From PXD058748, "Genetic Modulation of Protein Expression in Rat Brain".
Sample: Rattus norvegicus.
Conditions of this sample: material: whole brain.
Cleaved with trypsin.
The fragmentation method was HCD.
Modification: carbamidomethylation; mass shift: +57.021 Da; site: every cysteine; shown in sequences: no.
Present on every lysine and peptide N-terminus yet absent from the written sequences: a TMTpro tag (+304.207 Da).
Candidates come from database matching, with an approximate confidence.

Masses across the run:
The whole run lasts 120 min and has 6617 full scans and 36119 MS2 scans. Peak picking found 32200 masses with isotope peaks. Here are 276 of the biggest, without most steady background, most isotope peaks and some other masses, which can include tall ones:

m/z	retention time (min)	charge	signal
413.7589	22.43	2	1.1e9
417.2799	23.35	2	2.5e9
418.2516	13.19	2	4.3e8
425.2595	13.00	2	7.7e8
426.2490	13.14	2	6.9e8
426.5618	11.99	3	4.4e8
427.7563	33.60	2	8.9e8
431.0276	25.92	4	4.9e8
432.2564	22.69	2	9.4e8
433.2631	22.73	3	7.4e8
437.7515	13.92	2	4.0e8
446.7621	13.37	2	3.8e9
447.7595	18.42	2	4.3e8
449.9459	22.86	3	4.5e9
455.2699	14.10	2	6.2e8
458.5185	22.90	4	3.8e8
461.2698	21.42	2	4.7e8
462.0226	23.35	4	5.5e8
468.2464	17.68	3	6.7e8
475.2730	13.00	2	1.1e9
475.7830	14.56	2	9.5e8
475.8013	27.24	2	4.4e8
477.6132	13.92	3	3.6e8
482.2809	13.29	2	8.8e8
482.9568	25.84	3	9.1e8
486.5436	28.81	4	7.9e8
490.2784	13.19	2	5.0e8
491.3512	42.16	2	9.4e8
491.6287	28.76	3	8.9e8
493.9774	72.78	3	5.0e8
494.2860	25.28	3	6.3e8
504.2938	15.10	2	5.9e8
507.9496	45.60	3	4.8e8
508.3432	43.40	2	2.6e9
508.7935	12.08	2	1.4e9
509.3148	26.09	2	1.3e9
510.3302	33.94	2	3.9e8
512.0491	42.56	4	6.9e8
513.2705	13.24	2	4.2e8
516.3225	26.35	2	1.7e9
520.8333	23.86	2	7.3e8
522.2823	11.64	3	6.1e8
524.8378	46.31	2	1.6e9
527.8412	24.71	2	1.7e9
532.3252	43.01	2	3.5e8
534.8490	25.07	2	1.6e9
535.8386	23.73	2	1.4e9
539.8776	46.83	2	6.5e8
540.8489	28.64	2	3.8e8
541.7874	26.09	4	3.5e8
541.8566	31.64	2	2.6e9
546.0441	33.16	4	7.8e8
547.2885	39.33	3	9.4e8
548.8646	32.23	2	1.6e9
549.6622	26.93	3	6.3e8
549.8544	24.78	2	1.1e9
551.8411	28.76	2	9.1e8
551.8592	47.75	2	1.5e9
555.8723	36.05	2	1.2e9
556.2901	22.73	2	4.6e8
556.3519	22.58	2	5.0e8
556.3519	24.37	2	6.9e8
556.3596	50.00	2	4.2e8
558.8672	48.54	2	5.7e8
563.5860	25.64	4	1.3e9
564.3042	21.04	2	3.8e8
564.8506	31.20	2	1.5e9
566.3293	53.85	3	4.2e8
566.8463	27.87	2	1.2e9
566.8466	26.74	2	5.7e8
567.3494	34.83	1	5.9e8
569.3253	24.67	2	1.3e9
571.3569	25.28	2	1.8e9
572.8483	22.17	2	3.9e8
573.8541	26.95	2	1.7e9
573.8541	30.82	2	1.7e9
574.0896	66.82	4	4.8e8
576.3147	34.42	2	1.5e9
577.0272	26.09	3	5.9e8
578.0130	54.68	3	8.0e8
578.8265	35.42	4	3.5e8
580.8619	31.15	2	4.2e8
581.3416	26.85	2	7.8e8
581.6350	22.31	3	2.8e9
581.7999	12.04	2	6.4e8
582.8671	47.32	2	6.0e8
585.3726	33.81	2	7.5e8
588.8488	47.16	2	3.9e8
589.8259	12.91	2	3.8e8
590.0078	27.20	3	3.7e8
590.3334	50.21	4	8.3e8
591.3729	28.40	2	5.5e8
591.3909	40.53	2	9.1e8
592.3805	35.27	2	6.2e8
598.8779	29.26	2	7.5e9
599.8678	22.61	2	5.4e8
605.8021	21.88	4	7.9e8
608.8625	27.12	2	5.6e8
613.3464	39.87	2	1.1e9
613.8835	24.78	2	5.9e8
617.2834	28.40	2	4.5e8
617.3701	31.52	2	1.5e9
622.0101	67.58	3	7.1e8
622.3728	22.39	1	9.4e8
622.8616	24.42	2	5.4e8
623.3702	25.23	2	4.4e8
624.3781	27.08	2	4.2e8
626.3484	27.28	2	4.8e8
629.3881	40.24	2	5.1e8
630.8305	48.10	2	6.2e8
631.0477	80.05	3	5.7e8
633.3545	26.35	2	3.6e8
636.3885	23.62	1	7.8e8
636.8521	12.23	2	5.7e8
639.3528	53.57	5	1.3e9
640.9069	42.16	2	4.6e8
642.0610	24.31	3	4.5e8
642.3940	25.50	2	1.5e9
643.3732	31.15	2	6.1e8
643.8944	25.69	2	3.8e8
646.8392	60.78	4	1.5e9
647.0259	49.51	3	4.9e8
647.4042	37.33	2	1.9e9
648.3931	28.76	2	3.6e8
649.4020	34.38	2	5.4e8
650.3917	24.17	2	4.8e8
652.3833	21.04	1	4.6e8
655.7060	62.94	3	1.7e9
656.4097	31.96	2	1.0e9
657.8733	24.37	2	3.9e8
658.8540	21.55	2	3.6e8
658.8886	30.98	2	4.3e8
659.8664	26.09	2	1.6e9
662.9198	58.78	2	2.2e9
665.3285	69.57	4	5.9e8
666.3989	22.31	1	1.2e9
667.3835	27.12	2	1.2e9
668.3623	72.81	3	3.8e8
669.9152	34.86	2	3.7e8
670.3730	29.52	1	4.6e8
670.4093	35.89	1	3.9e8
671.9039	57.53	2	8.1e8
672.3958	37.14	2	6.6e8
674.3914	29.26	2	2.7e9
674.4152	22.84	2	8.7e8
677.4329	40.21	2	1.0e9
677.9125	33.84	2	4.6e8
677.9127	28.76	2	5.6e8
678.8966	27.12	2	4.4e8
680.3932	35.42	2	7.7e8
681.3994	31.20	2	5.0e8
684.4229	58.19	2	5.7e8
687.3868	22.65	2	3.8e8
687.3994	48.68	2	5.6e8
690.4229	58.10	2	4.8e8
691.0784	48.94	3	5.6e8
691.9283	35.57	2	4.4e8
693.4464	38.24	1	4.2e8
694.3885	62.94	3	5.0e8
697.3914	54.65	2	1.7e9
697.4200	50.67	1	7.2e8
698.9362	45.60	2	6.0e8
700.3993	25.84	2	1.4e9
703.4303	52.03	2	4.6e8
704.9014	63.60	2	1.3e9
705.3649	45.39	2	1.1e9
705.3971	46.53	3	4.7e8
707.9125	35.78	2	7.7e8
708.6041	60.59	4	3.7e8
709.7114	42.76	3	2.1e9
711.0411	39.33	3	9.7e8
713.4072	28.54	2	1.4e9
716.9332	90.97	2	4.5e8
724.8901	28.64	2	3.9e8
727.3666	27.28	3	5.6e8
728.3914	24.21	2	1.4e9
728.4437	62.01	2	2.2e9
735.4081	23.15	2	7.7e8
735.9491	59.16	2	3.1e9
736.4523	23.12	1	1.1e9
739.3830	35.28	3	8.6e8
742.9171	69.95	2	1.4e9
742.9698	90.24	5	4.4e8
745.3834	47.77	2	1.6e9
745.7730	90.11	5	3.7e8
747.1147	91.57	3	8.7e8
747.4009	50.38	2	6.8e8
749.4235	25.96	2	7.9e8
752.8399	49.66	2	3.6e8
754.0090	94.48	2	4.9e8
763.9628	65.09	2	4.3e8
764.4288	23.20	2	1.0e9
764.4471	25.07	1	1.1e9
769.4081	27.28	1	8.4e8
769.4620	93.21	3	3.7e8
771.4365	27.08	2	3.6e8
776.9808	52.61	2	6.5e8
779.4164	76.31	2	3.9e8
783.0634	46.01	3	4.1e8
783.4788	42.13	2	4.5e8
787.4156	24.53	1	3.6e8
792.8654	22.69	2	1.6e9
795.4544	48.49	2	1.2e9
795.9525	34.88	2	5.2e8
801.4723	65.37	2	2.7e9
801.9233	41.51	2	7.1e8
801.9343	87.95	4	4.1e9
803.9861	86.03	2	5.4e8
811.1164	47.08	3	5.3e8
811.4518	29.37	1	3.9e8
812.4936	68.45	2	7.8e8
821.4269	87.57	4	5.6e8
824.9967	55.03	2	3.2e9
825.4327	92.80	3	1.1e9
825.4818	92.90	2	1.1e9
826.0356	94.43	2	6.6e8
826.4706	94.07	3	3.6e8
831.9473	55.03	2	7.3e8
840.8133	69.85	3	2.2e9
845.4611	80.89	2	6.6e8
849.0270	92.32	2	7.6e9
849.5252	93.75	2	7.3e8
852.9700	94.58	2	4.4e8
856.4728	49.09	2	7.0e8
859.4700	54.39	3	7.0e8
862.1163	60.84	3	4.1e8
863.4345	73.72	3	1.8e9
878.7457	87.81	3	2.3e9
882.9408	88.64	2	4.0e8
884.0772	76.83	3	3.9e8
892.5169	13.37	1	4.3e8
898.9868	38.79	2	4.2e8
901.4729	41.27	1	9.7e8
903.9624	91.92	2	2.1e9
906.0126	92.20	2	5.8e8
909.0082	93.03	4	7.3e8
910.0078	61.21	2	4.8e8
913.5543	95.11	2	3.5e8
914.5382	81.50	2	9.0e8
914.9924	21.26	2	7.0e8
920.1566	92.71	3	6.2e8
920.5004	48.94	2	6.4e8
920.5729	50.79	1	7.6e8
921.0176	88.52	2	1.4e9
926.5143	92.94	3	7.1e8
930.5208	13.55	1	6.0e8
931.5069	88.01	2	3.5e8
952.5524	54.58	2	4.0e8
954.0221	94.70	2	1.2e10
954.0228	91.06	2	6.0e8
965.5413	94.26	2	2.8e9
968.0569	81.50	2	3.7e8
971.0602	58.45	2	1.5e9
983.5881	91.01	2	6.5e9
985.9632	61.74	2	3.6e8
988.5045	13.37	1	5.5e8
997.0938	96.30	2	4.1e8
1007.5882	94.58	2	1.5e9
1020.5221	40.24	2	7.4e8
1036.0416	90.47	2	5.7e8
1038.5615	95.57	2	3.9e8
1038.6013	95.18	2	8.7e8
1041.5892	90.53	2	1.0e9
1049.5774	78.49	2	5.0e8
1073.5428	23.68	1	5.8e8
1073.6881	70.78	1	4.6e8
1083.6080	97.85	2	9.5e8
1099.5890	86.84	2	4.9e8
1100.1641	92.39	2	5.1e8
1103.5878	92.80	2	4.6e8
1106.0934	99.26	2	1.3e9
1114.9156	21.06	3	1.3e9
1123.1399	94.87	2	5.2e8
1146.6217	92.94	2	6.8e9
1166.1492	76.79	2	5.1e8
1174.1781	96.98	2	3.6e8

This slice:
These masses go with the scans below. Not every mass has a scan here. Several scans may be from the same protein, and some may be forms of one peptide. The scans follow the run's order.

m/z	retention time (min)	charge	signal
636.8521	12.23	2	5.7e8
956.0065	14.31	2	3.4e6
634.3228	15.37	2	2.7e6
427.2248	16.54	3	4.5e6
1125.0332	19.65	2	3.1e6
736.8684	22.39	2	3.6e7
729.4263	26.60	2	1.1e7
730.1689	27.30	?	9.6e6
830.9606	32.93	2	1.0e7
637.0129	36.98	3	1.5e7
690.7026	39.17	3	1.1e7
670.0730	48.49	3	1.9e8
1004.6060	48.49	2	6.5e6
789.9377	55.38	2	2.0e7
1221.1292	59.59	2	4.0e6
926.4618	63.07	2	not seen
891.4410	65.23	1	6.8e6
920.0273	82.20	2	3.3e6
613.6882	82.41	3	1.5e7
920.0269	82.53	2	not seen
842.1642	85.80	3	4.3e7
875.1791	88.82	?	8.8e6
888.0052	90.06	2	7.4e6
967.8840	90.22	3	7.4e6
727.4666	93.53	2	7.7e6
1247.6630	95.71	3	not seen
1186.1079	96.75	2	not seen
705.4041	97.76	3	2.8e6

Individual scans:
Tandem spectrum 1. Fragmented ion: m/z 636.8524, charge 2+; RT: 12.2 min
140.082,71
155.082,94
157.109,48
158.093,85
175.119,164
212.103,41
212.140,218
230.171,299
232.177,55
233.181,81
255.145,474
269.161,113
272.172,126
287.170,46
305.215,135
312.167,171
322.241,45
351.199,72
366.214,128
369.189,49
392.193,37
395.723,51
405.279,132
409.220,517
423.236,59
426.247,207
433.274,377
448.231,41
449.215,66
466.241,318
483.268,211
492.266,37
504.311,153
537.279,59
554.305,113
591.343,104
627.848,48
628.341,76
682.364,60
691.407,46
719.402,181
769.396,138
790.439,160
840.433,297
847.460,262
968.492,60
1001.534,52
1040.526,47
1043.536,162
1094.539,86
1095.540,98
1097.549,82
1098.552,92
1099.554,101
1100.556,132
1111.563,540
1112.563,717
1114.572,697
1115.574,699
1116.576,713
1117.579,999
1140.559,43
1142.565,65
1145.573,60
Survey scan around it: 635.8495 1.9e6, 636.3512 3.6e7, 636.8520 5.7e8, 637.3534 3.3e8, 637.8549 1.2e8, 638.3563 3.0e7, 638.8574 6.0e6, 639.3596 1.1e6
Fragment assignments: 175.119 [y1 +R] | 272.172 [y2 +P] | 426.247 [y4 +PG] | 483.268 [y5 +G] | 554.305 [y6 +A] | 682.364 [y7 +Q] | 769.396 [y8 +S] | 840.433 [y9 +A] | 433.274 [b1 +Q] | 504.311 [b2 +A] | 591.343 [b3 +S] | 719.402 [b4 +Q] | 790.439 [b5 +A] | 847.460 [b6 +G] | 1001.534 [b8 +PG] | 157.109 [y1-H2O] | 158.093 [y1-NH3] | 255.145 [y2-NH3] | 312.167 [y3-NH3] | 409.220 [y4-NH3] | 466.241 [y5-NH3] | 537.279 [y6-NH3] | 405.279 [a1] | 691.407 [a4] | 627.848 [p-H2O²⁺] | 628.341 [p-NH3²⁺] | 212.103 [int. GPG] | 305.215 [cleaved tag]
Call: QASQAGPGPR, 0.99
From: Synapsin-1 (Syn1, P09951)

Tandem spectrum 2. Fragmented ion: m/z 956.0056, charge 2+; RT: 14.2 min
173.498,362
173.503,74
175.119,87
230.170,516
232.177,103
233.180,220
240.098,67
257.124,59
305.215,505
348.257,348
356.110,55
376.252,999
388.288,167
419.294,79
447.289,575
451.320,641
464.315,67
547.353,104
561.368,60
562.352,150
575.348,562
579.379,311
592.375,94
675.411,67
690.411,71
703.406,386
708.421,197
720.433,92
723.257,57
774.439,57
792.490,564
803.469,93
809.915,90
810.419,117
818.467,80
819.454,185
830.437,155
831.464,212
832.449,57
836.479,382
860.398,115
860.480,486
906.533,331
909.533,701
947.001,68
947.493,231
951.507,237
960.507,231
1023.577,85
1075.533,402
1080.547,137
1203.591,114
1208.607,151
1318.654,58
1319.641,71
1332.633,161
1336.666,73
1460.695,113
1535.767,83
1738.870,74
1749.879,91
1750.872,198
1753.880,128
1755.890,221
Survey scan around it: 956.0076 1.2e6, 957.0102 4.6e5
Fragment assignments: 451.320 [y1 +K] | 579.379 [y2 +Q] | 708.421 [y3 +E] | 836.479 [y4 +Q] | 951.507 [y5 +D] | 1080.547 [y6 +E] | 1208.607 [y7 +Q] | 1336.666 [y8 +Q] | 1535.767 [y10 +AQ] | 376.252 [b1 +A] | 447.289 [b2 +A] | 575.348 [b3 +Q] | 703.406 [b4 +Q] | 831.464 [b5 +Q] | 960.507 [b6 +E] | 1075.533 [b7 +D] | 1203.591 [b8 +Q] | 1332.633 [b9 +E] | 1460.695 [b10 +Q] | 561.368 [y2-H2O] | 562.352 [y2-NH3] | 690.411 [y3-H2O] | 818.467 [y4-H2O] | 819.454 [y4-NH3] | 1318.654 [y8-H2O] | 1319.641 [y8-NH3] | 348.257 [a1] | 419.294 [a2] | 547.353 [a3] | 675.411 [a4] | 803.469 [a5] | 947.001 [p-H2O²⁺] | 947.493 [p-NH3²⁺] | 257.124 [int. QQ] | 305.215 [cleaved tag]
Call: AAQQQEDQEQK, 0.99
From: Immunoglobulin-binding protein 1 (Igbp1, O08836)

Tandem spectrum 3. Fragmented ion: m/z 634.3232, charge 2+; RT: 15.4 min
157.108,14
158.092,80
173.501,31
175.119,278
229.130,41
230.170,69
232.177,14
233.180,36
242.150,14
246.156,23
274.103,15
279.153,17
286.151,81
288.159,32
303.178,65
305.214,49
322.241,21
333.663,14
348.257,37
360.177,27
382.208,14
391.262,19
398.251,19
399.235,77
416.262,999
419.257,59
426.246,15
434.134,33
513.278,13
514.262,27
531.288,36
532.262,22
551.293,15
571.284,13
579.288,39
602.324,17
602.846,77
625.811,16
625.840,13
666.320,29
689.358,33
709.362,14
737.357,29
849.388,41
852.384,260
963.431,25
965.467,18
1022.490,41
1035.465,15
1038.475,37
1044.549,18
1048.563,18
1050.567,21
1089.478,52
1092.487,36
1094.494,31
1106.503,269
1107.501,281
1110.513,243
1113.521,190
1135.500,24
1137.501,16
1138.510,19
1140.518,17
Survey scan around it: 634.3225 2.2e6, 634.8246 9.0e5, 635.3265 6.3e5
Fragment assignments: 175.119 [y1 +R] | 246.156 [y2 +A] | 303.178 [y3 +G] | 416.262 [y4 +L] | 531.288 [y5 +D] | 602.324 [y6 +A] | 689.358 [y7 +S] | 849.388 [y8 +C] | 419.257 [b1 +N] | 579.288 [b2 +C] | 666.320 [b3 +S] | 737.357 [b4 +A] | 852.384 [b5 +D] | 965.467 [b6 +L] | 1022.490 [b7 +G] | 157.108 [y1-H2O] | 158.092 [y1-NH3] | 229.130 [y2-NH3] | 286.151 [y3-NH3] | 398.251 [y4-H2O] | 399.235 [y4-NH3] | 513.278 [y5-H2O] | 514.262 [y5-NH3] | 391.262 [a1] | 551.293 [a2] | 709.362 [a4] | 625.811 [p-NH3²⁺] | 242.150 [int. LGA] | 274.103 [int. SAD] | 434.134 [int. CSAD] | 305.214 [cleaved tag]
Call: NCSADLGAR, 0.99
From: Plexin-B1 (Plxnb1, D3ZDX5)

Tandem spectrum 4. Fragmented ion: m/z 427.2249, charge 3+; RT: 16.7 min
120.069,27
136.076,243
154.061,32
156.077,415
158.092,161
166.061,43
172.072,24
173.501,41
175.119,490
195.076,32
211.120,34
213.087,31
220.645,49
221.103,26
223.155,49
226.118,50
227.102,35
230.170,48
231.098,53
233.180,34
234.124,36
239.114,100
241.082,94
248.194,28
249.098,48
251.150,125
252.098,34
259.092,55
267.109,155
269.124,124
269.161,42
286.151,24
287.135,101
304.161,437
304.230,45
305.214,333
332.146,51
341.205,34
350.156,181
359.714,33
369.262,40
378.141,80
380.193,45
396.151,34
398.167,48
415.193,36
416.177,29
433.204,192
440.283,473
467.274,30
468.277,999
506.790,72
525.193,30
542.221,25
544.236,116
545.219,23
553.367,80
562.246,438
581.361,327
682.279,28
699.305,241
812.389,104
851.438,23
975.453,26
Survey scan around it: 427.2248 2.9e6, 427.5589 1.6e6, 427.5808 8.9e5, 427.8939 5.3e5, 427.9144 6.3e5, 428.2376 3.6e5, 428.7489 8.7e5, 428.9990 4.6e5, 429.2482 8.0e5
Fragment assignments: 175.119 [y1 +R] | 304.161 [y2 +E] | 433.204 [y3 +E] | 562.246 [y4 +E] | 699.305 [y5 +H] | 350.156 [y5²⁺] | 812.389 [y6 +L] | 468.277 [b1 +Y] | 581.361 [b2 +L] | 359.714 [b3²⁺ +H] | 158.092 [y1-NH3] | 286.151 [y2-H2O] | 287.135 [y2-NH3] | 415.193 [y3-H2O] | 416.177 [y3-NH3] | 544.236 [y4-H2O] | 545.219 [y4-NH3] | 682.279 [y5-NH3] | 440.283 [a1] | 553.367 [a2] | 223.155 [int. LH-CO] | 231.098 [int. EE-CO] | 239.114 [int. HE-CO] | 241.082 [int. EE-H2O] | 249.098 [int. HE-H2O] | 251.150 [int. LH] | 259.092 [int. EE] | 267.109 [int. HE] | 378.141 [int. HEE-H2O] | 380.193 [int. LHE] | 396.151 [int. HEE] | 525.193 [int. HEEE] | 136.076 [immonium Y] | 305.214 [cleaved tag]
Call: YLHEEER, 0.99
From: Enhancer trap locus 4 (Etl4, A0A8I6GEH8)

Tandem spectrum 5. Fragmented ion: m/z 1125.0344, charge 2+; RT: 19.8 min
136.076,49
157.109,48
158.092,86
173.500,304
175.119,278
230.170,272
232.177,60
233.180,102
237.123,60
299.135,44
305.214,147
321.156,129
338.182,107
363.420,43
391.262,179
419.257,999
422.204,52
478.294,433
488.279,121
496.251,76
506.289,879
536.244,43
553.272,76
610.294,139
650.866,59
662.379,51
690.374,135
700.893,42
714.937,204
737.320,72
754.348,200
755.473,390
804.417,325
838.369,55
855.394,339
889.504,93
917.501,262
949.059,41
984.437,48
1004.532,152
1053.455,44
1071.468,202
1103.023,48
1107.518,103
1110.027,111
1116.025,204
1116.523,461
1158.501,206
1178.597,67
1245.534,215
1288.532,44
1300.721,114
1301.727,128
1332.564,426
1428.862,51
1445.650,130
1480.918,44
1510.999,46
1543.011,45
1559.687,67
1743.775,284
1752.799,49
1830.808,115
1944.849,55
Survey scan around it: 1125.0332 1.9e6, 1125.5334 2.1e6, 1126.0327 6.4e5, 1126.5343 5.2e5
Fragment assignments: 175.119 [y1 +R] | 338.182 [y2 +Y] | 496.251 [y4 +GT] | 553.272 [y5 +G] | 610.294 [y6 +G] | 754.348 [y8 +GS] | 855.394 [y9 +T] | 984.437 [y10 +E] | 1071.468 [y11 +S] | 536.244 [y11²⁺] | 1158.501 [y12 +S] | 1245.534 [y13 +S] | 1332.564 [y14 +S] | 1445.650 [y15 +L] | 1559.687 [y16 +N] | 1743.775 [y18 +PS] | 1830.808 [y19 +S] | 419.257 [b1 +N] | 506.289 [b2 +S] | 690.374 [b4 +PS] | 804.417 [b5 +N] | 917.501 [b6 +L] | 1004.532 [b7 +S] | 1178.597 [b9 +SS] | 157.109 [y1-H2O] | 158.092 [y1-NH3] | 321.156 [y2-NH3] | 422.204 [y3-NH3] | 737.320 [y8-NH3] | 838.369 [y9-NH3] | 1053.455 [y11-H2O] | 488.279 [b2-H2O] | 391.262 [a1] | 478.294 [a2] | 662.379 [a4] | 889.504 [a6] | 1116.025 [p-H2O²⁺] | 1116.523 [p-NH3²⁺] | 299.135 [int. PSN] | 136.076 [immonium Y] | 305.214 [cleaved tag]
Call: NSPSNLSSSSETGSGGGTYR, 0.99
From: Signal-induced proliferation-associated 1-like protein 1 (Sipa1l1, O35412)

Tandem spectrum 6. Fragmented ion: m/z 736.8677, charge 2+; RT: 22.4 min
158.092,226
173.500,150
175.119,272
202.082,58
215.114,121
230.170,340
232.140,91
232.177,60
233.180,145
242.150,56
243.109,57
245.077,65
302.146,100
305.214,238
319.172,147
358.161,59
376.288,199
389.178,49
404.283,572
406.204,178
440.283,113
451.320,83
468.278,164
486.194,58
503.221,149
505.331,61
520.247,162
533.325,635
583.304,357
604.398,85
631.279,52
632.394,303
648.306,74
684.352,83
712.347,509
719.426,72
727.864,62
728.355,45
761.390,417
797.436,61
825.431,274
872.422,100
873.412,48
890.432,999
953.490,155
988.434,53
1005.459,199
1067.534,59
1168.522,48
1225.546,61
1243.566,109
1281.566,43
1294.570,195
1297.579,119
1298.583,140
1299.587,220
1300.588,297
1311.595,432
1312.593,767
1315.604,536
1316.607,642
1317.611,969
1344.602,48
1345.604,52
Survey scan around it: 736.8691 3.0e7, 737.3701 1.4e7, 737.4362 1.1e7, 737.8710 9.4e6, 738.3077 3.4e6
Fragment assignments: 175.119 [y1 +R] | 232.140 [y2 +G] | 319.172 [y3 +S] | 406.204 [y4 +S] | 520.247 [y5 +N] | 648.306 [y6 +Q] | 761.390 [y7 +L] | 890.432 [y8 +E] | 1005.459 [y9 +D] | 468.278 [b1 +Y] | 583.304 [b2 +D] | 712.347 [b3 +E] | 825.431 [b4 +L] | 953.490 [b5 +Q] | 1067.534 [b6 +N] | 158.092 [y1-NH3] | 215.114 [y2-NH3] | 302.146 [y3-NH3] | 389.178 [y4-NH3] | 503.221 [y5-NH3] | 631.279 [y6-NH3] | 872.422 [y8-H2O] | 873.412 [y8-NH3] | 988.434 [y9-NH3] | 440.283 [a1] | 684.352 [a3] | 797.436 [a4] | 727.864 [p-H2O²⁺] | 728.355 [p-NH3²⁺] | 358.161 [int. DEL] | 305.214 [cleaved tag]
Call: YDELQNSSGR, 0.99
From: FRY microtubule binding protein (Fry, A0A096MKB4)

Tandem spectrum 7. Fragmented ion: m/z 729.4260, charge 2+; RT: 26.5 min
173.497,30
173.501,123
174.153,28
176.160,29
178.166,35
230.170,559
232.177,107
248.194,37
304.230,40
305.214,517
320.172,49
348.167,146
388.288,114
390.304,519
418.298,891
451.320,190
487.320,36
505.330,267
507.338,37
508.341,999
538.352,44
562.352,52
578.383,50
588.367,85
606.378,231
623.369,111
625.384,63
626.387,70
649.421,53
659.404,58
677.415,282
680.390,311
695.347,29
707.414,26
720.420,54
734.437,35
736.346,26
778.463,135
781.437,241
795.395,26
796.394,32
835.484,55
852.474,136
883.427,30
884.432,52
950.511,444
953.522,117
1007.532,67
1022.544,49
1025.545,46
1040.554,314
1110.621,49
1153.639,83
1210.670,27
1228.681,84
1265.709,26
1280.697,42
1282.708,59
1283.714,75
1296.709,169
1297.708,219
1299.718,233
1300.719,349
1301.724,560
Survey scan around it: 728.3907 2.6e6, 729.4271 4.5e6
Fragment assignments: 451.320 [y1 +K] | 508.341 [y2 +G] | 623.369 [y3 +D] | 680.390 [y4 +G] | 781.437 [y5 +T] | 852.474 [y6 +A] | 953.522 [y7 +T] | 1040.554 [y8 +S] | 418.298 [b1 +I] | 505.330 [b2 +S] | 606.378 [b3 +T] | 677.415 [b4 +A] | 778.463 [b5 +T] | 835.484 [b6 +G] | 950.511 [b7 +D] | 1007.532 [b8 +G] | 1022.544 [y8-H2O] | 487.320 [b2-H2O] | 588.367 [b3-H2O] | 659.404 [b4-H2O] | 390.304 [a1] | 578.383 [a3] | 649.421 [a4] | 720.420 [p-H2O²⁺] | 305.214 [cleaved tag]
Call: ISTATGDGK, 0.99
From: Guanine nucleotide-binding protein G(olf) subunit alpha (Gnal, P38406)

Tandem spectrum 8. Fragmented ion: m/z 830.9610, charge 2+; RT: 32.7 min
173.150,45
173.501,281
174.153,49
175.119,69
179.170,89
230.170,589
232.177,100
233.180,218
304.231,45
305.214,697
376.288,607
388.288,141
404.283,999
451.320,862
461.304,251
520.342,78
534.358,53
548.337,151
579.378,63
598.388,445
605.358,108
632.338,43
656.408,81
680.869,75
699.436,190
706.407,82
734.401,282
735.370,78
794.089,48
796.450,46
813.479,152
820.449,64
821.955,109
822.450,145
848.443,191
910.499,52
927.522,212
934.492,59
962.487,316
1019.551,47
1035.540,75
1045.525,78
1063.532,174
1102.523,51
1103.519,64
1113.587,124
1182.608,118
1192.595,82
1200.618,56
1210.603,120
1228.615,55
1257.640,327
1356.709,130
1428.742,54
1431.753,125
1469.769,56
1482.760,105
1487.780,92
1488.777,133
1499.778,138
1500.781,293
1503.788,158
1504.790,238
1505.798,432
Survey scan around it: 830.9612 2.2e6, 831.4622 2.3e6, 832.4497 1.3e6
Fragment assignments: 451.320 [y1 +K] | 598.388 [y2 +F] | 699.436 [y3 +T] | 813.479 [y4 +N] | 927.522 [y5 +N] | 1113.587 [y7 +GE] | 1200.618 [y8 +S] | 1257.640 [y9 +G] | 404.283 [b1 +V] | 461.304 [b2 +G] | 548.337 [b3 +S] | 605.358 [b4 +G] | 734.401 [b5 +E] | 848.443 [b6 +N] | 962.487 [b7 +N] | 1063.532 [b8 +T] | 1210.603 [b9 +F] | 796.450 [y4-NH3] | 910.499 [y5-NH3] | 1182.608 [y8-H2O] | 1045.525 [b8-H2O] | 1192.595 [b9-H2O] | 376.288 [a1] | 520.342 [a3] | 706.407 [a5] | 820.449 [a6] | 934.492 [a7] | 1035.540 [a8] | 821.955 [p-H2O²⁺] | 822.450 [p-NH3²⁺] | 305.214 [cleaved tag]
Call: VGSGENNTFK, 0.99
From: Double zinc ribbon and ankyrin repeat-containing protein 1 (Dzank1, D4A039)

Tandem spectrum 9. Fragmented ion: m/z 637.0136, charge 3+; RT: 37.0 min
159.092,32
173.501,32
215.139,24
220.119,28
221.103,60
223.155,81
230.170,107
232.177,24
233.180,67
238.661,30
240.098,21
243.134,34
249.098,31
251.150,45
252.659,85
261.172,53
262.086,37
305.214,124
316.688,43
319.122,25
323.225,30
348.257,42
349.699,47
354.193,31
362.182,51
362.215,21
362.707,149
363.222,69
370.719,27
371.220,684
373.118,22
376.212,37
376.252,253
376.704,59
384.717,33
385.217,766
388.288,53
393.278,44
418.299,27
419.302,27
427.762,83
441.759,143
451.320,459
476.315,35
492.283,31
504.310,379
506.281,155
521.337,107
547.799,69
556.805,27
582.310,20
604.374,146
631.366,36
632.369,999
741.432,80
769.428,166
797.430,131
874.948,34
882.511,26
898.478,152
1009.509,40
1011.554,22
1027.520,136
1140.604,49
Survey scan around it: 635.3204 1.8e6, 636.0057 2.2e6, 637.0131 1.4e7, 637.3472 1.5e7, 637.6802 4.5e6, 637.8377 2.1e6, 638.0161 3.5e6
Fragment assignments: 451.320 [y1 +K] | 797.430 [y3 +CW] | 898.478 [y4 +T] | 1027.520 [y5 +E] | 1140.604 [y6 +I] | 376.252 [b1 +A] | 504.310 [b2 +Q] | 632.369 [b3 +Q] | 769.428 [b4 +H] | 385.217 [b4²⁺] | 882.511 [b5 +I] | 441.759 [b5²⁺] | 1011.554 [b6 +E] | 506.281 [b6²⁺] | 556.805 [b7²⁺ +T] | 1009.509 [y5-H2O] | 376.212 [b4-H2O²⁺] | 376.704 [b4-NH3²⁺] | 547.799 [b7-H2O²⁺] | 348.257 [a1] | 476.315 [a2] | 604.374 [a3] | 741.432 [a4] | 215.139 [int. IE-CO] | 223.155 [int. HI-CO] | 243.134 [int. IE] | 251.150 [int. HI] | 262.086 [int. TC] | 159.092 [immonium W] | 305.214 [cleaved tag]
Call: AQQHIETCWK, 0.99
From: Formin-binding protein 1 (Fnbp1, Q8R511)

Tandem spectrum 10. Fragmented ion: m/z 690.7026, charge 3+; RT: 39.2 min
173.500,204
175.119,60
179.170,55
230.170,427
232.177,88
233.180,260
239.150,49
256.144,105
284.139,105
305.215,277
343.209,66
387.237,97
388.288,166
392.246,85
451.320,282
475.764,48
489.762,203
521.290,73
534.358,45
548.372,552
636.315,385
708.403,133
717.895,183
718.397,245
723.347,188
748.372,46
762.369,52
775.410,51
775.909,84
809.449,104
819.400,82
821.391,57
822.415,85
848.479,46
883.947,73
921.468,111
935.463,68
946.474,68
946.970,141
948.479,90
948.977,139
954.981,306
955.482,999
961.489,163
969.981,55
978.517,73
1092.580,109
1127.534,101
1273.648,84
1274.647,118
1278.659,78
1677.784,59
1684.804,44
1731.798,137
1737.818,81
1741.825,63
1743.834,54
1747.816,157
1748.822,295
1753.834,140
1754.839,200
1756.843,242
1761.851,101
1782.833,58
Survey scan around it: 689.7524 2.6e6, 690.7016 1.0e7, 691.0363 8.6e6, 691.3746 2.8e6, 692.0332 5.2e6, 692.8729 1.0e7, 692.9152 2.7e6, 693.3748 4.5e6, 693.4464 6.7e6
Fragment assignments: 451.320 [y1 +K] | 548.372 [y2 +P] | 708.403 [y3 +C] | 809.449 [y4 +T] | 1092.580 [y6 +PW] | 717.895 [y9²⁺ +SVR] | 775.410 [y10²⁺ +D] | 392.246 [b1 +S] | 521.290 [b2 +E] | 636.315 [b3 +D] | 723.347 [b4 +S] | 822.415 [b5 +V] | 978.517 [b6 +R] | 489.762 [b6²⁺] | 961.489 [b6-NH3] | 343.209 [int. SVR] | 305.215 [cleaved tag] | 718.397 [y9²⁺ isotope] | 775.909 [y10²⁺ isotope]
Call: SEDSVRPWTCPK, 0.99
From: Signal-induced proliferation-associated 1-like protein 1 (Sipa1l1, O35412)

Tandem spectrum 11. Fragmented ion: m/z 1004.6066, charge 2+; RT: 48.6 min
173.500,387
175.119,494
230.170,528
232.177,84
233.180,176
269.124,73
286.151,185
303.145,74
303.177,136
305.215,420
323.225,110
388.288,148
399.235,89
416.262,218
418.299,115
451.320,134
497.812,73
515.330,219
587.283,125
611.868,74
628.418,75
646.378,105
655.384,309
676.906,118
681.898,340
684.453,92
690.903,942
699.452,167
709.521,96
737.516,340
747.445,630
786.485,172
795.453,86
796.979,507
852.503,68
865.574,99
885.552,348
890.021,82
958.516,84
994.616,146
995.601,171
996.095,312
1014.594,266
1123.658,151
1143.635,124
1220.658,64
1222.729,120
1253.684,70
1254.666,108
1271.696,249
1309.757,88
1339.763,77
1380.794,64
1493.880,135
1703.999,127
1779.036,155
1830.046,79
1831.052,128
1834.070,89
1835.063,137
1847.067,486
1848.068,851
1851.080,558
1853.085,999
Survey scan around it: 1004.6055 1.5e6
Fragment assignments: 175.119 [y1 +R] | 303.177 [y2 +Q] | 416.262 [y3 +I] | 515.330 [y4 +V] | 628.418 [y5 +I] | 699.452 [y6 +A] | 786.485 [y7 +S] | 885.552 [y8 +V] | 1014.594 [y9 +E] | 1143.635 [y10 +E] | 1271.696 [y11 +Q] | 737.516 [b1 +K] | 865.574 [b2 +Q] | 994.616 [b3 +E] | 1123.658 [b4 +E] | 1222.729 [b5 +V] | 1309.757 [b6 +S] | 655.384 [b6²⁺] | 1380.794 [b7 +A] | 690.903 [b7²⁺] | 1493.880 [b8 +I] | 747.445 [b8²⁺] | 796.979 [b9²⁺ +V] | 286.151 [y2-NH3] | 399.235 [y3-NH3] | 1253.684 [y11-H2O] | 1254.666 [y11-NH3] | 646.378 [b6-H2O²⁺] | 681.898 [b7-H2O²⁺] | 709.521 [a1] | 995.601 [p-H2O²⁺] | 996.095 [p-NH3²⁺] | 305.215 [cleaved tag]
Call: KQEEVSAIVIQR, 0.99
From: Sodium channel protein type 2 subunit alpha (Scn2a, P04775)

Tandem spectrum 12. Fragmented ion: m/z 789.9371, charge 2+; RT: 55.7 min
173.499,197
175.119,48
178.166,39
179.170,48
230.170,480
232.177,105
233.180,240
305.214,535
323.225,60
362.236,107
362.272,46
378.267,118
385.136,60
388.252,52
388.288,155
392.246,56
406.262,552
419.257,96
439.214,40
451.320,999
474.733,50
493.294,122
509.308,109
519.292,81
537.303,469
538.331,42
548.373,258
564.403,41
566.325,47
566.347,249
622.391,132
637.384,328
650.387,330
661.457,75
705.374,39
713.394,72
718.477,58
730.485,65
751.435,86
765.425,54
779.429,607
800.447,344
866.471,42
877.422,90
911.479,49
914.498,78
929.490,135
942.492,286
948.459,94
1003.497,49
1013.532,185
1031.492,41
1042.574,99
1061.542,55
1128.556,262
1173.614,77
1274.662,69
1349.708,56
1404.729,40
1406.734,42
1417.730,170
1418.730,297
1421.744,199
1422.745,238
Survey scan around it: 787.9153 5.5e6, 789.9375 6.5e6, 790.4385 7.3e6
Fragment assignments: 451.320 [y1 +K] | 566.347 [y2 +D] | 637.384 [y3 +A] | 800.447 [y4 +Y] | 929.490 [y5 +E] | 1042.574 [y6 +L] | 1173.614 [y7 +M] | 406.262 [b1 +T] | 537.303 [b2 +M] | 650.387 [b3 +L] | 779.429 [b4 +E] | 942.492 [b5 +Y] | 1013.532 [b6 +A] | 1128.556 [b7 +D] | 911.479 [y5-H2O] | 519.292 [b2-H2O] | 378.267 [a1] | 509.308 [a2] | 622.391 [a3] | 751.435 [a4] | 914.498 [a5] | 305.214 [cleaved tag]
Call: TMLEYADK, 0.99
From: Sodium channel protein type 2 subunit alpha (Scn2a, P04775) (or a close relative)

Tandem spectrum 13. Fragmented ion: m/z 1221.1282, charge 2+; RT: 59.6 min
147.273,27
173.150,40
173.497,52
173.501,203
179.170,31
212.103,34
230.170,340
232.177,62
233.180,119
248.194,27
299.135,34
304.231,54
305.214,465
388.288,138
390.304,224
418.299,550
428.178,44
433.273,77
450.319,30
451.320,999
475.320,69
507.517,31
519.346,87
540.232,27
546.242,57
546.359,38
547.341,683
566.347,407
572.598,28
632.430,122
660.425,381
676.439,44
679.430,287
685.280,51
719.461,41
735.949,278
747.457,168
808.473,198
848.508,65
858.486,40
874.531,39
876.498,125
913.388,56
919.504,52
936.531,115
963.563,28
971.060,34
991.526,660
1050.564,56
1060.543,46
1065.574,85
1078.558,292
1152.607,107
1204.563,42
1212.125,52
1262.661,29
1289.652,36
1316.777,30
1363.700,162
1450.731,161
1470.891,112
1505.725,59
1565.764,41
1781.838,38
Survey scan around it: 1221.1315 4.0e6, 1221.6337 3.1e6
Fragment assignments: 451.320 [y1 +K] | 566.347 [y2 +D] | 679.430 [y3 +L] | 808.473 [y4 +E] | 936.531 [y5 +Q] | 1065.574 [y6 +E] | 1152.607 [y7 +S] | 1363.700 [y9 +PN] | 1450.731 [y10 +S] | 1565.764 [y11 +D] | 1781.838 [y13 +SE] | 418.299 [b1 +L] | 547.341 [b2 +E] | 660.425 [b3 +L] | 747.457 [b4 +S] | 876.498 [b5 +E] | 991.526 [b6 +D] | 1078.558 [b7 +S] | 1289.652 [b9 +PN] | 1505.725 [b11 +SE] | 919.504 [y5-NH3] | 858.486 [b5-H2O] | 1060.543 [b7-H2O] | 390.304 [a1] | 519.346 [a2] | 632.430 [a3] | 719.461 [a4] | 848.508 [a5] | 1050.564 [a7] | 1212.125 [p-H2O²⁺] | 212.103 [int. PN] | 299.135 [int. SPN] | 428.178 [int. PNSE] | 685.280 [int. PNSEQE] | 305.214 [cleaved tag]
Call: LELSEDSPNSEQELDK, 0.99
From: Enhancer trap locus 4 (Etl4, A0A8I6GEH8)

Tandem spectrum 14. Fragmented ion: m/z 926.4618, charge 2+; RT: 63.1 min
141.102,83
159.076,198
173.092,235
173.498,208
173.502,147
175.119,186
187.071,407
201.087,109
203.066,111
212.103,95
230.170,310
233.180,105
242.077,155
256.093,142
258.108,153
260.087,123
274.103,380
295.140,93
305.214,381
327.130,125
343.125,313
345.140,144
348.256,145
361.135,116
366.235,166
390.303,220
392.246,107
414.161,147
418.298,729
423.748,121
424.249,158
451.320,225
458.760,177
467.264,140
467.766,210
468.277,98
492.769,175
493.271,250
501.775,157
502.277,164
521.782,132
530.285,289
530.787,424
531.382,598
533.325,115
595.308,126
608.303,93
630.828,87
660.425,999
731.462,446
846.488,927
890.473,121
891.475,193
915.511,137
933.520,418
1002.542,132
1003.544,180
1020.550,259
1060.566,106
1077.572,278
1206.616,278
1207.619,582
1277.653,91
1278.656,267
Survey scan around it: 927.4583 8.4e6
Fragment assignments: 418.298 [b1 +L] | 531.382 [b2 +L] | 660.425 [b3 +E] | 731.462 [b4 +A] | 846.488 [b5 +D] | 933.520 [b6 +S] | 1020.550 [b7 +S] | 1077.572 [b8 +G] | 1206.616 [b9 +E] | 1277.653 [b10 +A] | 915.511 [b6-H2O] | 1002.542 [b7-H2O] | 390.303 [a1] | 242.077 [int. GDS-H2O] | 256.093 [int. ADS-H2O] | 258.108 [int. GEA] | 260.087 [int. GDS] | 274.103 [int. ADS] | 345.140 [int. SGEA] | 361.135 [int. ADSS] | 305.214 [cleaved tag]
Call: LLEADSSGEATGDSVP, 0.99
From: Thiamine-triphosphatase (Thtpa, Q8CGV7)

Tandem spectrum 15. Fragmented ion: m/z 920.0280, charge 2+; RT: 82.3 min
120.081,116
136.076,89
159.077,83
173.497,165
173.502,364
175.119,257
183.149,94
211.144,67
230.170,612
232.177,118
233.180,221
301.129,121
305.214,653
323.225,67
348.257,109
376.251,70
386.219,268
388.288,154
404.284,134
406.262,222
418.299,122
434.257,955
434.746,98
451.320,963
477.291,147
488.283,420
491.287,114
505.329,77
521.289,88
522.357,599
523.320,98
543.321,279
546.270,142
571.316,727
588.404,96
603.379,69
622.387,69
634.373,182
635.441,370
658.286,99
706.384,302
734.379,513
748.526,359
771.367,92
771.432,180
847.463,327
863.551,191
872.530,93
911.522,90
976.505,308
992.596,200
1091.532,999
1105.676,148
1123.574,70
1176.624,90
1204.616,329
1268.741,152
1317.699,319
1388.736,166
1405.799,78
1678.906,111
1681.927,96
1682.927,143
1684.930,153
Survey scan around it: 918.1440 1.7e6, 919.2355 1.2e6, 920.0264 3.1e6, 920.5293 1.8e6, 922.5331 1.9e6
Fragment assignments: 451.320 [y1 +K] | 522.357 [y2 +A] | 635.441 [y3 +L] | 748.526 [y4 +I] | 863.551 [y5 +D] | 992.596 [y6 +E] | 1105.676 [y7 +L] | 1268.741 [y8 +Y] | 1405.799 [y9 +H] | 434.257 [b1 +E] | 571.316 [b2 +H] | 734.379 [b3 +Y] | 847.463 [b4 +L] | 976.505 [b5 +E] | 1091.532 [b6 +D] | 546.270 [b6²⁺] | 1204.616 [b7 +I] | 1317.699 [b8 +L] | 1388.736 [b9 +A] | 505.329 [y2-NH3] | 488.283 [y6-NH3²⁺] | 406.262 [a1] | 543.321 [a2] | 706.384 [a3] | 1176.624 [a7] | 911.522 [p-NH3²⁺] | 301.129 [int. HY] | 136.076 [immonium Y] | 305.214 [cleaved tag]
Call: EHYLEDILAK, 0.99
From: ATP-dependent RNA helicase DHX30 (Dhx30, Q5BJS0)

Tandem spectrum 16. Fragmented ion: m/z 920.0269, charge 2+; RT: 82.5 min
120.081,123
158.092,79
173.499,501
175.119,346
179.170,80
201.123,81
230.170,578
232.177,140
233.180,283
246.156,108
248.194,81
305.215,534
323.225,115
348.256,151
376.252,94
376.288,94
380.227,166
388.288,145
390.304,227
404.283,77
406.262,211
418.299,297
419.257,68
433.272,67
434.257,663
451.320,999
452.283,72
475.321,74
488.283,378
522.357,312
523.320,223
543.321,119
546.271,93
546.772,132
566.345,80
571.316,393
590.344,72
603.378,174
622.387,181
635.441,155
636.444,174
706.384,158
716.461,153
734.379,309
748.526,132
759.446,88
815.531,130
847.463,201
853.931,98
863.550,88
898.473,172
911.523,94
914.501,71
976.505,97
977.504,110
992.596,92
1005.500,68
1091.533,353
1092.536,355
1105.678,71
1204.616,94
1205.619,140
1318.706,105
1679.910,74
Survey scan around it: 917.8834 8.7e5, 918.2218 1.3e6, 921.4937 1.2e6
Same precursor as scan 15 and at about the same time. Shared peaks include scan 15's b7, y1, y2, y3, y4, y5, y6 and y7.
Fragment assignments: 451.320 [y1 +K] | 522.357 [y2 +A] | 635.441 [y3 +L] | 748.526 [y4 +I] | 863.550 [y5 +D] | 992.596 [y6 +E] | 1105.678 [y7 +L] | 434.257 [b1 +E] | 571.316 [b2 +H] | 734.379 [b3 +Y] | 847.463 [b4 +L] | 976.505 [b5 +E] | 1091.533 [b6 +D] | 546.271 [b6²⁺] | 1204.616 [b7 +I] | 488.283 [y6-NH3²⁺] | 406.262 [a1] | 543.321 [a2] | 706.384 [a3] | 911.523 [p-NH3²⁺] | 305.215 [cleaved tag] | 977.504 [b5 isotope] | 1092.536 [b6 isotope] | 1205.619 [b7 isotope]
Call: EHYLEDILAK, 0.99
From: ATP-dependent RNA helicase DHX30 (Dhx30, Q5BJS0)

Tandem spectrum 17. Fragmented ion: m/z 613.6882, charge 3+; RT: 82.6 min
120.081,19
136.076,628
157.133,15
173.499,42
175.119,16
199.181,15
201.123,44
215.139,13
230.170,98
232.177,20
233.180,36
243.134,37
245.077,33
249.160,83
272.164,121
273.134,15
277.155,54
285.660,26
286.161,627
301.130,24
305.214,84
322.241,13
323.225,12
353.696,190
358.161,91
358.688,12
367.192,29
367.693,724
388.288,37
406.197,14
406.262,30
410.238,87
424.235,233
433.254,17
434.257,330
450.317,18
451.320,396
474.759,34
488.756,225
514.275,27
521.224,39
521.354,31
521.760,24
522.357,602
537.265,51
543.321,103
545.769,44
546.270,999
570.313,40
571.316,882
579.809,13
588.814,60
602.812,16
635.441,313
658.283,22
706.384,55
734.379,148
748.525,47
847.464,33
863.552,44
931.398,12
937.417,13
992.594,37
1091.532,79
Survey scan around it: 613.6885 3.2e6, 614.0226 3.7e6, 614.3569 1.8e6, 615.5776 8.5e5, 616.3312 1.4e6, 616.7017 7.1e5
Same neutral mass as scan 15, at another charge and at about the same time. The peaks in common include scan 15's b6, b6²⁺, y1, y2, y3, y4, y5 and y6.
Fragment assignments: 451.320 [y1 +K] | 522.357 [y2 +A] | 635.441 [y3 +L] | 748.525 [y4 +I] | 863.552 [y5 +D] | 992.594 [y6 +E] | 434.257 [b1 +E] | 571.316 [b2 +H] | 286.161 [b2²⁺] | 734.379 [b3 +Y] | 367.693 [b3²⁺] | 847.464 [b4 +L] | 424.235 [b4²⁺] | 488.756 [b5²⁺ +E] | 1091.532 [b6 +D] | 546.270 [b6²⁺] | 602.812 [b7²⁺ +I] | 277.155 [b2-H2O²⁺] | 358.688 [b3-H2O²⁺] | 537.265 [b6-H2O²⁺] | 406.262 [a1] | 543.321 [a2] | 706.384 [a3] | 215.139 [int. LE-CO] | 243.134 [int. LE] | 245.077 [int. ED] | 273.134 [int. HY-CO] | 301.130 [int. HY] | 358.161 [int. LED] | 406.197 [int. YLE] | 521.224 [int. YLED] | 136.076 [immonium Y] | 305.214 [cleaved tag]
Call: EHYLEDILAK, 0.99
From: ATP-dependent RNA helicase DHX30 (Dhx30, Q5BJS0)

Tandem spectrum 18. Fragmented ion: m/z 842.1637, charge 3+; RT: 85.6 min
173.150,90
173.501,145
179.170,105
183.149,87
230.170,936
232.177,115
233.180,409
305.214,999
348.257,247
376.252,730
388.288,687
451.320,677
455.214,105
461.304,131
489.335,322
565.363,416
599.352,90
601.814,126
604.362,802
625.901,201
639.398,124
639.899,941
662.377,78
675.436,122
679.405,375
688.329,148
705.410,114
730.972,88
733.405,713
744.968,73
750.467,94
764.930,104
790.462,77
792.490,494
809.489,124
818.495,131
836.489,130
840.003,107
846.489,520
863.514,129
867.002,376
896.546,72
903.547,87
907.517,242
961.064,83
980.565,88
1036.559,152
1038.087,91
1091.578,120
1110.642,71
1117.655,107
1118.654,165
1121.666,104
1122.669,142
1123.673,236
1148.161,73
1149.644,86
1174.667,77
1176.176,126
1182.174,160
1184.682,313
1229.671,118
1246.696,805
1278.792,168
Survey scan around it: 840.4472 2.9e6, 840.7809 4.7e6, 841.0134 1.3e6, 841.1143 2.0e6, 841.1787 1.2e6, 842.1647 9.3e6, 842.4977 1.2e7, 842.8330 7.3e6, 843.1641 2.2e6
Fragment assignments: 451.320 [y1 +K] | 565.363 [y2 +N] | 679.405 [y3 +N] | 792.490 [y4 +L] | 907.517 [y5 +D] | 1036.559 [y6 +E] | 1149.644 [y7 +L] | 1246.696 [y8 +P] | 840.003 [y9²⁺ +K] | 896.546 [y10²⁺ +I] | 961.064 [y11²⁺ +E] | 376.252 [b1 +A] | 489.335 [b2 +L] | 604.362 [b3 +D] | 733.405 [b4 +E] | 846.489 [b5 +I] | 1278.792 [b6 +K] | 639.899 [b6²⁺] | 744.968 [b8²⁺ +PL] | 809.489 [b9²⁺ +E] | 867.002 [b10²⁺ +D] | 980.565 [b12²⁺ +LN] | 662.377 [y3-NH3] | 1229.671 [y8-NH3] | 348.257 [a1] | 705.410 [a4] | 818.495 [a5] | 836.489 [p-NH3³⁺] | 455.214 [int. PLED] | 675.436 [int. EIK] | 790.462 [int. DEIK] | 305.214 [cleaved tag]
Call: ALDEIKPLEDLNNK, 0.99
From: Sodium channel protein type 2 subunit alpha (Scn2a, P04775)

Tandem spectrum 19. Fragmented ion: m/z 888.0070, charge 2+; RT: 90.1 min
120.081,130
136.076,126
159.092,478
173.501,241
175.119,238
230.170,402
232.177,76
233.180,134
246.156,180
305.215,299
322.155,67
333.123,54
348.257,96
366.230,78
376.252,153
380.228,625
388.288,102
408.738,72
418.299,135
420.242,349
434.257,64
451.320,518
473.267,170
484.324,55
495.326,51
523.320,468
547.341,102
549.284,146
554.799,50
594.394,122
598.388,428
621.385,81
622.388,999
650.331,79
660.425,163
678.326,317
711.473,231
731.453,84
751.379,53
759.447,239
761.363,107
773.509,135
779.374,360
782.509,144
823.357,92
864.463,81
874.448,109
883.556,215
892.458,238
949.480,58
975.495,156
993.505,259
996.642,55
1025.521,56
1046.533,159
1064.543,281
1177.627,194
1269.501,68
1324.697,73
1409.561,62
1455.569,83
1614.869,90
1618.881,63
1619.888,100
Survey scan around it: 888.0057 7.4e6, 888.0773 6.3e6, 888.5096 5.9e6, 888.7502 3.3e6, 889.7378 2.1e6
Fragment assignments: 451.320 [y1 +K] | 598.388 [y2 +F] | 711.473 [y3 +L] | 782.509 [y4 +A] | 883.556 [y5 +T] | 996.642 [y6 +I] | 420.242 [b1 +D] | 549.284 [b2 +E] | 678.326 [b3 +E] | 779.374 [b4 +T] | 892.458 [b5 +I] | 993.505 [b6 +T] | 1064.543 [b7 +A] | 1177.627 [b8 +L] | 1324.697 [b9 +F] | 761.363 [b4-H2O] | 874.448 [b5-H2O] | 975.495 [b6-H2O] | 1046.533 [b7-H2O] | 650.331 [a3] | 751.379 [a4] | 864.463 [a5] | 120.081 [immonium F] | 305.215 [cleaved tag]
Call: DEETITALFK, 0.99
From: Chloride channel protein 2 (Clcn2, P35525)

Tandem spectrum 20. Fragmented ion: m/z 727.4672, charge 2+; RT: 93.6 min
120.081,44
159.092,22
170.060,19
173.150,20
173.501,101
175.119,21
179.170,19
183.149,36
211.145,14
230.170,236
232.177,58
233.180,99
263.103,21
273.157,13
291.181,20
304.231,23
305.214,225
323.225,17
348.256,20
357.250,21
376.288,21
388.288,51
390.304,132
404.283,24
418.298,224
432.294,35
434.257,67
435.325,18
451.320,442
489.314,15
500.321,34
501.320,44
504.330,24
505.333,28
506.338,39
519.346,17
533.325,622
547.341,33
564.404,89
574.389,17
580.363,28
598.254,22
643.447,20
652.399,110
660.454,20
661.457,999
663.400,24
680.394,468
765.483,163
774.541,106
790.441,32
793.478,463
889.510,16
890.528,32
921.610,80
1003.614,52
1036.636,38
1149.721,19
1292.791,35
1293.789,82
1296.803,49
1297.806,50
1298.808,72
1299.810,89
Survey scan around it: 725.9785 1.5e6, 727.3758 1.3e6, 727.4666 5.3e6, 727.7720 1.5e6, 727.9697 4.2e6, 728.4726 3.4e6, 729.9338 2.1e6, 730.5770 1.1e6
Fragment assignments: 451.320 [y1 +K] | 564.404 [y2 +L] | 661.457 [y3 +P] | 774.541 [y4 +L] | 921.610 [y5 +F] | 1036.636 [y6 +D] | 418.298 [b1 +L] | 533.325 [b2 +D] | 680.394 [b3 +F] | 793.478 [b4 +L] | 890.528 [b5 +P] | 1003.614 [b6 +L] | 643.447 [y3-H2O] | 390.304 [a1] | 505.333 [a2] | 652.399 [a3] | 765.483 [a4] | 183.149 [int. LP-CO] | 211.145 [int. LP] | 263.103 [int. DF] | 120.081 [immonium F] | 305.214 [cleaved tag]
Call: LDFLPLK, 0.99
From: AN1-type zinc finger protein 2B (Zfand2b, Q4KLG9)

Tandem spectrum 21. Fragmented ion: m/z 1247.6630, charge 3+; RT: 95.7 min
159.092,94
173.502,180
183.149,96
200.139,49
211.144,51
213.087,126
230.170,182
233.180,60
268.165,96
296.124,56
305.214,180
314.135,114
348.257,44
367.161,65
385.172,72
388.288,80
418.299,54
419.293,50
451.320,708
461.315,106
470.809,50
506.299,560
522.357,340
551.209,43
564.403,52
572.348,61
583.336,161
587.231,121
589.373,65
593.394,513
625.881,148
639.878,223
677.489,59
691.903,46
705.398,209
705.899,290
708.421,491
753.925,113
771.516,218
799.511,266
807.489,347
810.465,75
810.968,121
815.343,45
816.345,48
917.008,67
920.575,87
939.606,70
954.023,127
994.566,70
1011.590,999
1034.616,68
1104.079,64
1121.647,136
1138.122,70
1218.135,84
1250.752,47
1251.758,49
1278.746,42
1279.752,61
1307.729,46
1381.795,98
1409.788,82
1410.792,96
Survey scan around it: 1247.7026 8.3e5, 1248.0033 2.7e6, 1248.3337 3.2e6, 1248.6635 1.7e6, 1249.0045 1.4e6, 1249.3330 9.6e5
Fragment assignments: 451.320 [y1 +K] | 522.357 [y2 +A] | 593.394 [y3 +A] | 708.421 [y4 +D] | 807.489 [y5 +V] | 920.575 [y6 +L] | 1034.616 [y7 +N] | 1121.647 [y8 +S] | 1307.729 [y9 +W] | 461.315 [b1 +R] | 589.373 [b2 +Q] | 799.511 [b4 +PI] | 1011.590 [b6 +PD] | 506.299 [b6²⁺] | 583.336 [b8²⁺ +PG] | 1278.746 [b9 +L] | 639.878 [b9²⁺] | 1409.788 [b10 +M] | 705.398 [b10²⁺] | 753.925 [b11²⁺ +P] | 810.465 [b12²⁺ +L] | 572.348 [b2-NH3] | 994.566 [b6-NH3] | 771.516 [a4] | 1250.752 [a9] | 1381.795 [a10] | 183.149 [int. PI-CO] | 211.144 [int. PI] | 213.087 [int. PD] | 268.165 [int. PGL] | 296.124 [int. PDT-H2O] | 314.135 [int. PDT] | 367.161 [int. PDPG] | 385.172 [int. PDTA] | 587.231 [int. PDTASD] | 159.092 [immonium W] | 305.214 [cleaved tag] | 705.899 [b10²⁺ isotope] | 810.968 [b12²⁺ isotope] | 1251.758 [a9 isotope] | 1279.752 [b9 isotope] | 1410.792 [b10 isotope]
Call: RQPIPDPGLMPLPDTASDLDWSNLVDAAK, 0.99
From: Signal-induced proliferation-associated 1-like protein 1 (Sipa1l1, O35412)

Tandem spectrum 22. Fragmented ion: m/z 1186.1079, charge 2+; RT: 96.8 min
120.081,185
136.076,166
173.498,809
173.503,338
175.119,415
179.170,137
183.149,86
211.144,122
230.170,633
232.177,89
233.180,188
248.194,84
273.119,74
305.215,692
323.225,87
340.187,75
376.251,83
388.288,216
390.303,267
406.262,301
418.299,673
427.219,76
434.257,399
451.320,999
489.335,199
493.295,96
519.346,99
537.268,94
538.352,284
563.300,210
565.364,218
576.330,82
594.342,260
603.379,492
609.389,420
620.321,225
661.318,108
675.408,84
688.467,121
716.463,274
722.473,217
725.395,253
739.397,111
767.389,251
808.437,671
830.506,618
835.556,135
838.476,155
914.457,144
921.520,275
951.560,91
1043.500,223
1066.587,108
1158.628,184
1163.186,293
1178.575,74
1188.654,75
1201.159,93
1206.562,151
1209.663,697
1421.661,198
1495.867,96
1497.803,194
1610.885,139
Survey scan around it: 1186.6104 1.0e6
Fragment assignments: 451.320 [y1 +K] | 565.364 [y2 +N] | 725.395 [y3 +C] | 838.476 [y4 +L] | 951.560 [y5 +I] | 1066.587 [y6 +D] | 434.257 [b1 +E] | 563.300 [b2 +E] | 620.321 [b3 +G] | 767.389 [b4 +F] | 914.457 [b5 +F] | 1043.500 [b6 +E] | 1206.562 [b7 +Y] | 406.262 [a1] | 739.397 [a4] | 1178.575 [a7] | 120.081 [immonium F] | 136.076 [immonium Y] | 305.215 [cleaved tag]
Call: EEGFFEYVDILCNK, 0.99
From: Sphingomyelin synthase-related protein 1 (Samd8, Q641X0)

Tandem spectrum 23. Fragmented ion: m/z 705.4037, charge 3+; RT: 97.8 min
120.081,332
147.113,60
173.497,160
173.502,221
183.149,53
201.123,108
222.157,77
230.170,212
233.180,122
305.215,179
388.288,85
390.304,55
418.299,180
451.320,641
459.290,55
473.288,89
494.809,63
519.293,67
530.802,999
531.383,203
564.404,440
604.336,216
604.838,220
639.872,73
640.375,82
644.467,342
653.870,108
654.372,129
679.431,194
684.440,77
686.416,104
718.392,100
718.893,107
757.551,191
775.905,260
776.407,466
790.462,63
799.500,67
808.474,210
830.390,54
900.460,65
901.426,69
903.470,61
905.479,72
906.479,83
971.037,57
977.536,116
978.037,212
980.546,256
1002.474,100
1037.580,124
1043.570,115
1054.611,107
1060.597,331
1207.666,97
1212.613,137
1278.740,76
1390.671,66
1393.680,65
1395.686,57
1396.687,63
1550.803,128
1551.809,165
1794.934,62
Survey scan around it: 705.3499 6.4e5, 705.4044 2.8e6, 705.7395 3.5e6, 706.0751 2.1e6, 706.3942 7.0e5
Fragment assignments: 451.320 [y1 +K] | 564.404 [y2 +L] | 679.431 [y3 +D] | 808.474 [y4 +E] | 1054.611 [y6 +FV] | 418.299 [b1 +L] | 473.288 [b5²⁺] | 1060.597 [b6 +D] | 530.802 [b6²⁺] | 1207.666 [b7 +F] | 604.336 [b7²⁺] | 653.870 [b8²⁺ +V] | 718.392 [b9²⁺ +E] | 1550.803 [b10 +D] | 775.905 [b10²⁺] | 790.462 [y4-H2O] | 1037.580 [y6-NH3] | 519.293 [y6-NH3²⁺] | 686.416 [b3-NH3] | 799.500 [b4-NH3] | 1043.570 [b6-NH3] | 390.304 [a1] | 120.081 [immonium F] | 305.215 [cleaved tag] | 604.838 [b7²⁺ isotope] | 654.372 [b8²⁺ isotope] | 718.893 [b9²⁺ isotope] | 776.407 [b10²⁺ isotope] | 1551.809 [b10 isotope]
Call: LRELEDFVEDLK, 0.99
From: Enhancer trap locus 4 (Etl4, A0A8I6GEH8)

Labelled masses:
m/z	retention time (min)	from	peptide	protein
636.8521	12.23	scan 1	QASQAGPGPR	Syn1
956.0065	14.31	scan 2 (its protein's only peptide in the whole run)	AAQQQEDQEQK	Igbp1 (rests on one peptide)
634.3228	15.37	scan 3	NCSADLGAR	Plxnb1
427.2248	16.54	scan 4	YLHEEER	Etl4
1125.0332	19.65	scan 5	NSPSNLSSSSETGSGGGTYR	Sipa1l1
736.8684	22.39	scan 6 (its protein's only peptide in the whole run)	YDELQNSSGR	Fry (rests on one peptide)
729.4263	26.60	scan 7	ISTATGDGK	Gnal
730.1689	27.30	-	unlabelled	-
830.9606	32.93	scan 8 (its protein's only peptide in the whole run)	VGSGENNTFK	Dzank1 (rests on one peptide)
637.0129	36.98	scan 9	AQQHIETCWK	Fnbp1
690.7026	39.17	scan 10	SEDSVRPWTCPK	Sipa1l1
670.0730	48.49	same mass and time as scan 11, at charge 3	KQEEVSAIVIQR	Scn2a
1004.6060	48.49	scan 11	KQEEVSAIVIQR	Scn2a
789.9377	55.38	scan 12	TMLEYADK	Scn2a (or a close relative)
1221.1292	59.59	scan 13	LELSEDSPNSEQELDK	Etl4
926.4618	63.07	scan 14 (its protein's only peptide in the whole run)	LLEADSSGEATGDSVP	Thtpa (rests on one peptide)
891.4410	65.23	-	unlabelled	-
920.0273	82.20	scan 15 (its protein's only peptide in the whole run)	EHYLEDILAK	Dhx30 (rests on one peptide)
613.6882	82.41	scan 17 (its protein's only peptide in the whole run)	EHYLEDILAK	Dhx30 (rests on one peptide)
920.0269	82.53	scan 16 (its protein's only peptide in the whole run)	EHYLEDILAK	Dhx30 (rests on one peptide)
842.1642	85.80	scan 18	ALDEIKPLEDLNNK	Scn2a
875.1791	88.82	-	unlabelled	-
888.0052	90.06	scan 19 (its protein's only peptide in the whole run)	DEETITALFK	Clcn2 (rests on one peptide)
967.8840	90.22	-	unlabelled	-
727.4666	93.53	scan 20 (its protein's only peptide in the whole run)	LDFLPLK	Zfand2b (rests on one peptide)
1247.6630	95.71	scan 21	RQPIPDPGLMPLPDTASDLDWSNLVDAAK	Sipa1l1
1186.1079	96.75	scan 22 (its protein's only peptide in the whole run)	EEGFFEYVDILCNK	Samd8 (rests on one peptide)
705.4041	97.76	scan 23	LRELEDFVEDLK	Etl4

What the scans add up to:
- Scans 4, 13 and 23: 3 peptides of Enhancer trap locus 4 (Etl4, A0A8I6GEH8). These scans cover residues 766-772, 777-788 and 1079-1094 of its 1992 residues.
- Scans 5, 10 and 21: 3 peptides of Signal-induced proliferation-associated 1-like protein 1 (Sipa1l1, O35412). These scans cover residues 318-329, 1187-1206 and 1677-1705 of its 1822 residues.
- Scans 11, 12 and 18: 3 peptides of Sodium channel protein type 2 subunit alpha (Scn2a, P04775). These scans cover residues 1035-1048, 1240-1247 and 1903-1914 of its 2005 residues. 1 of the peptides could also come from a close relative.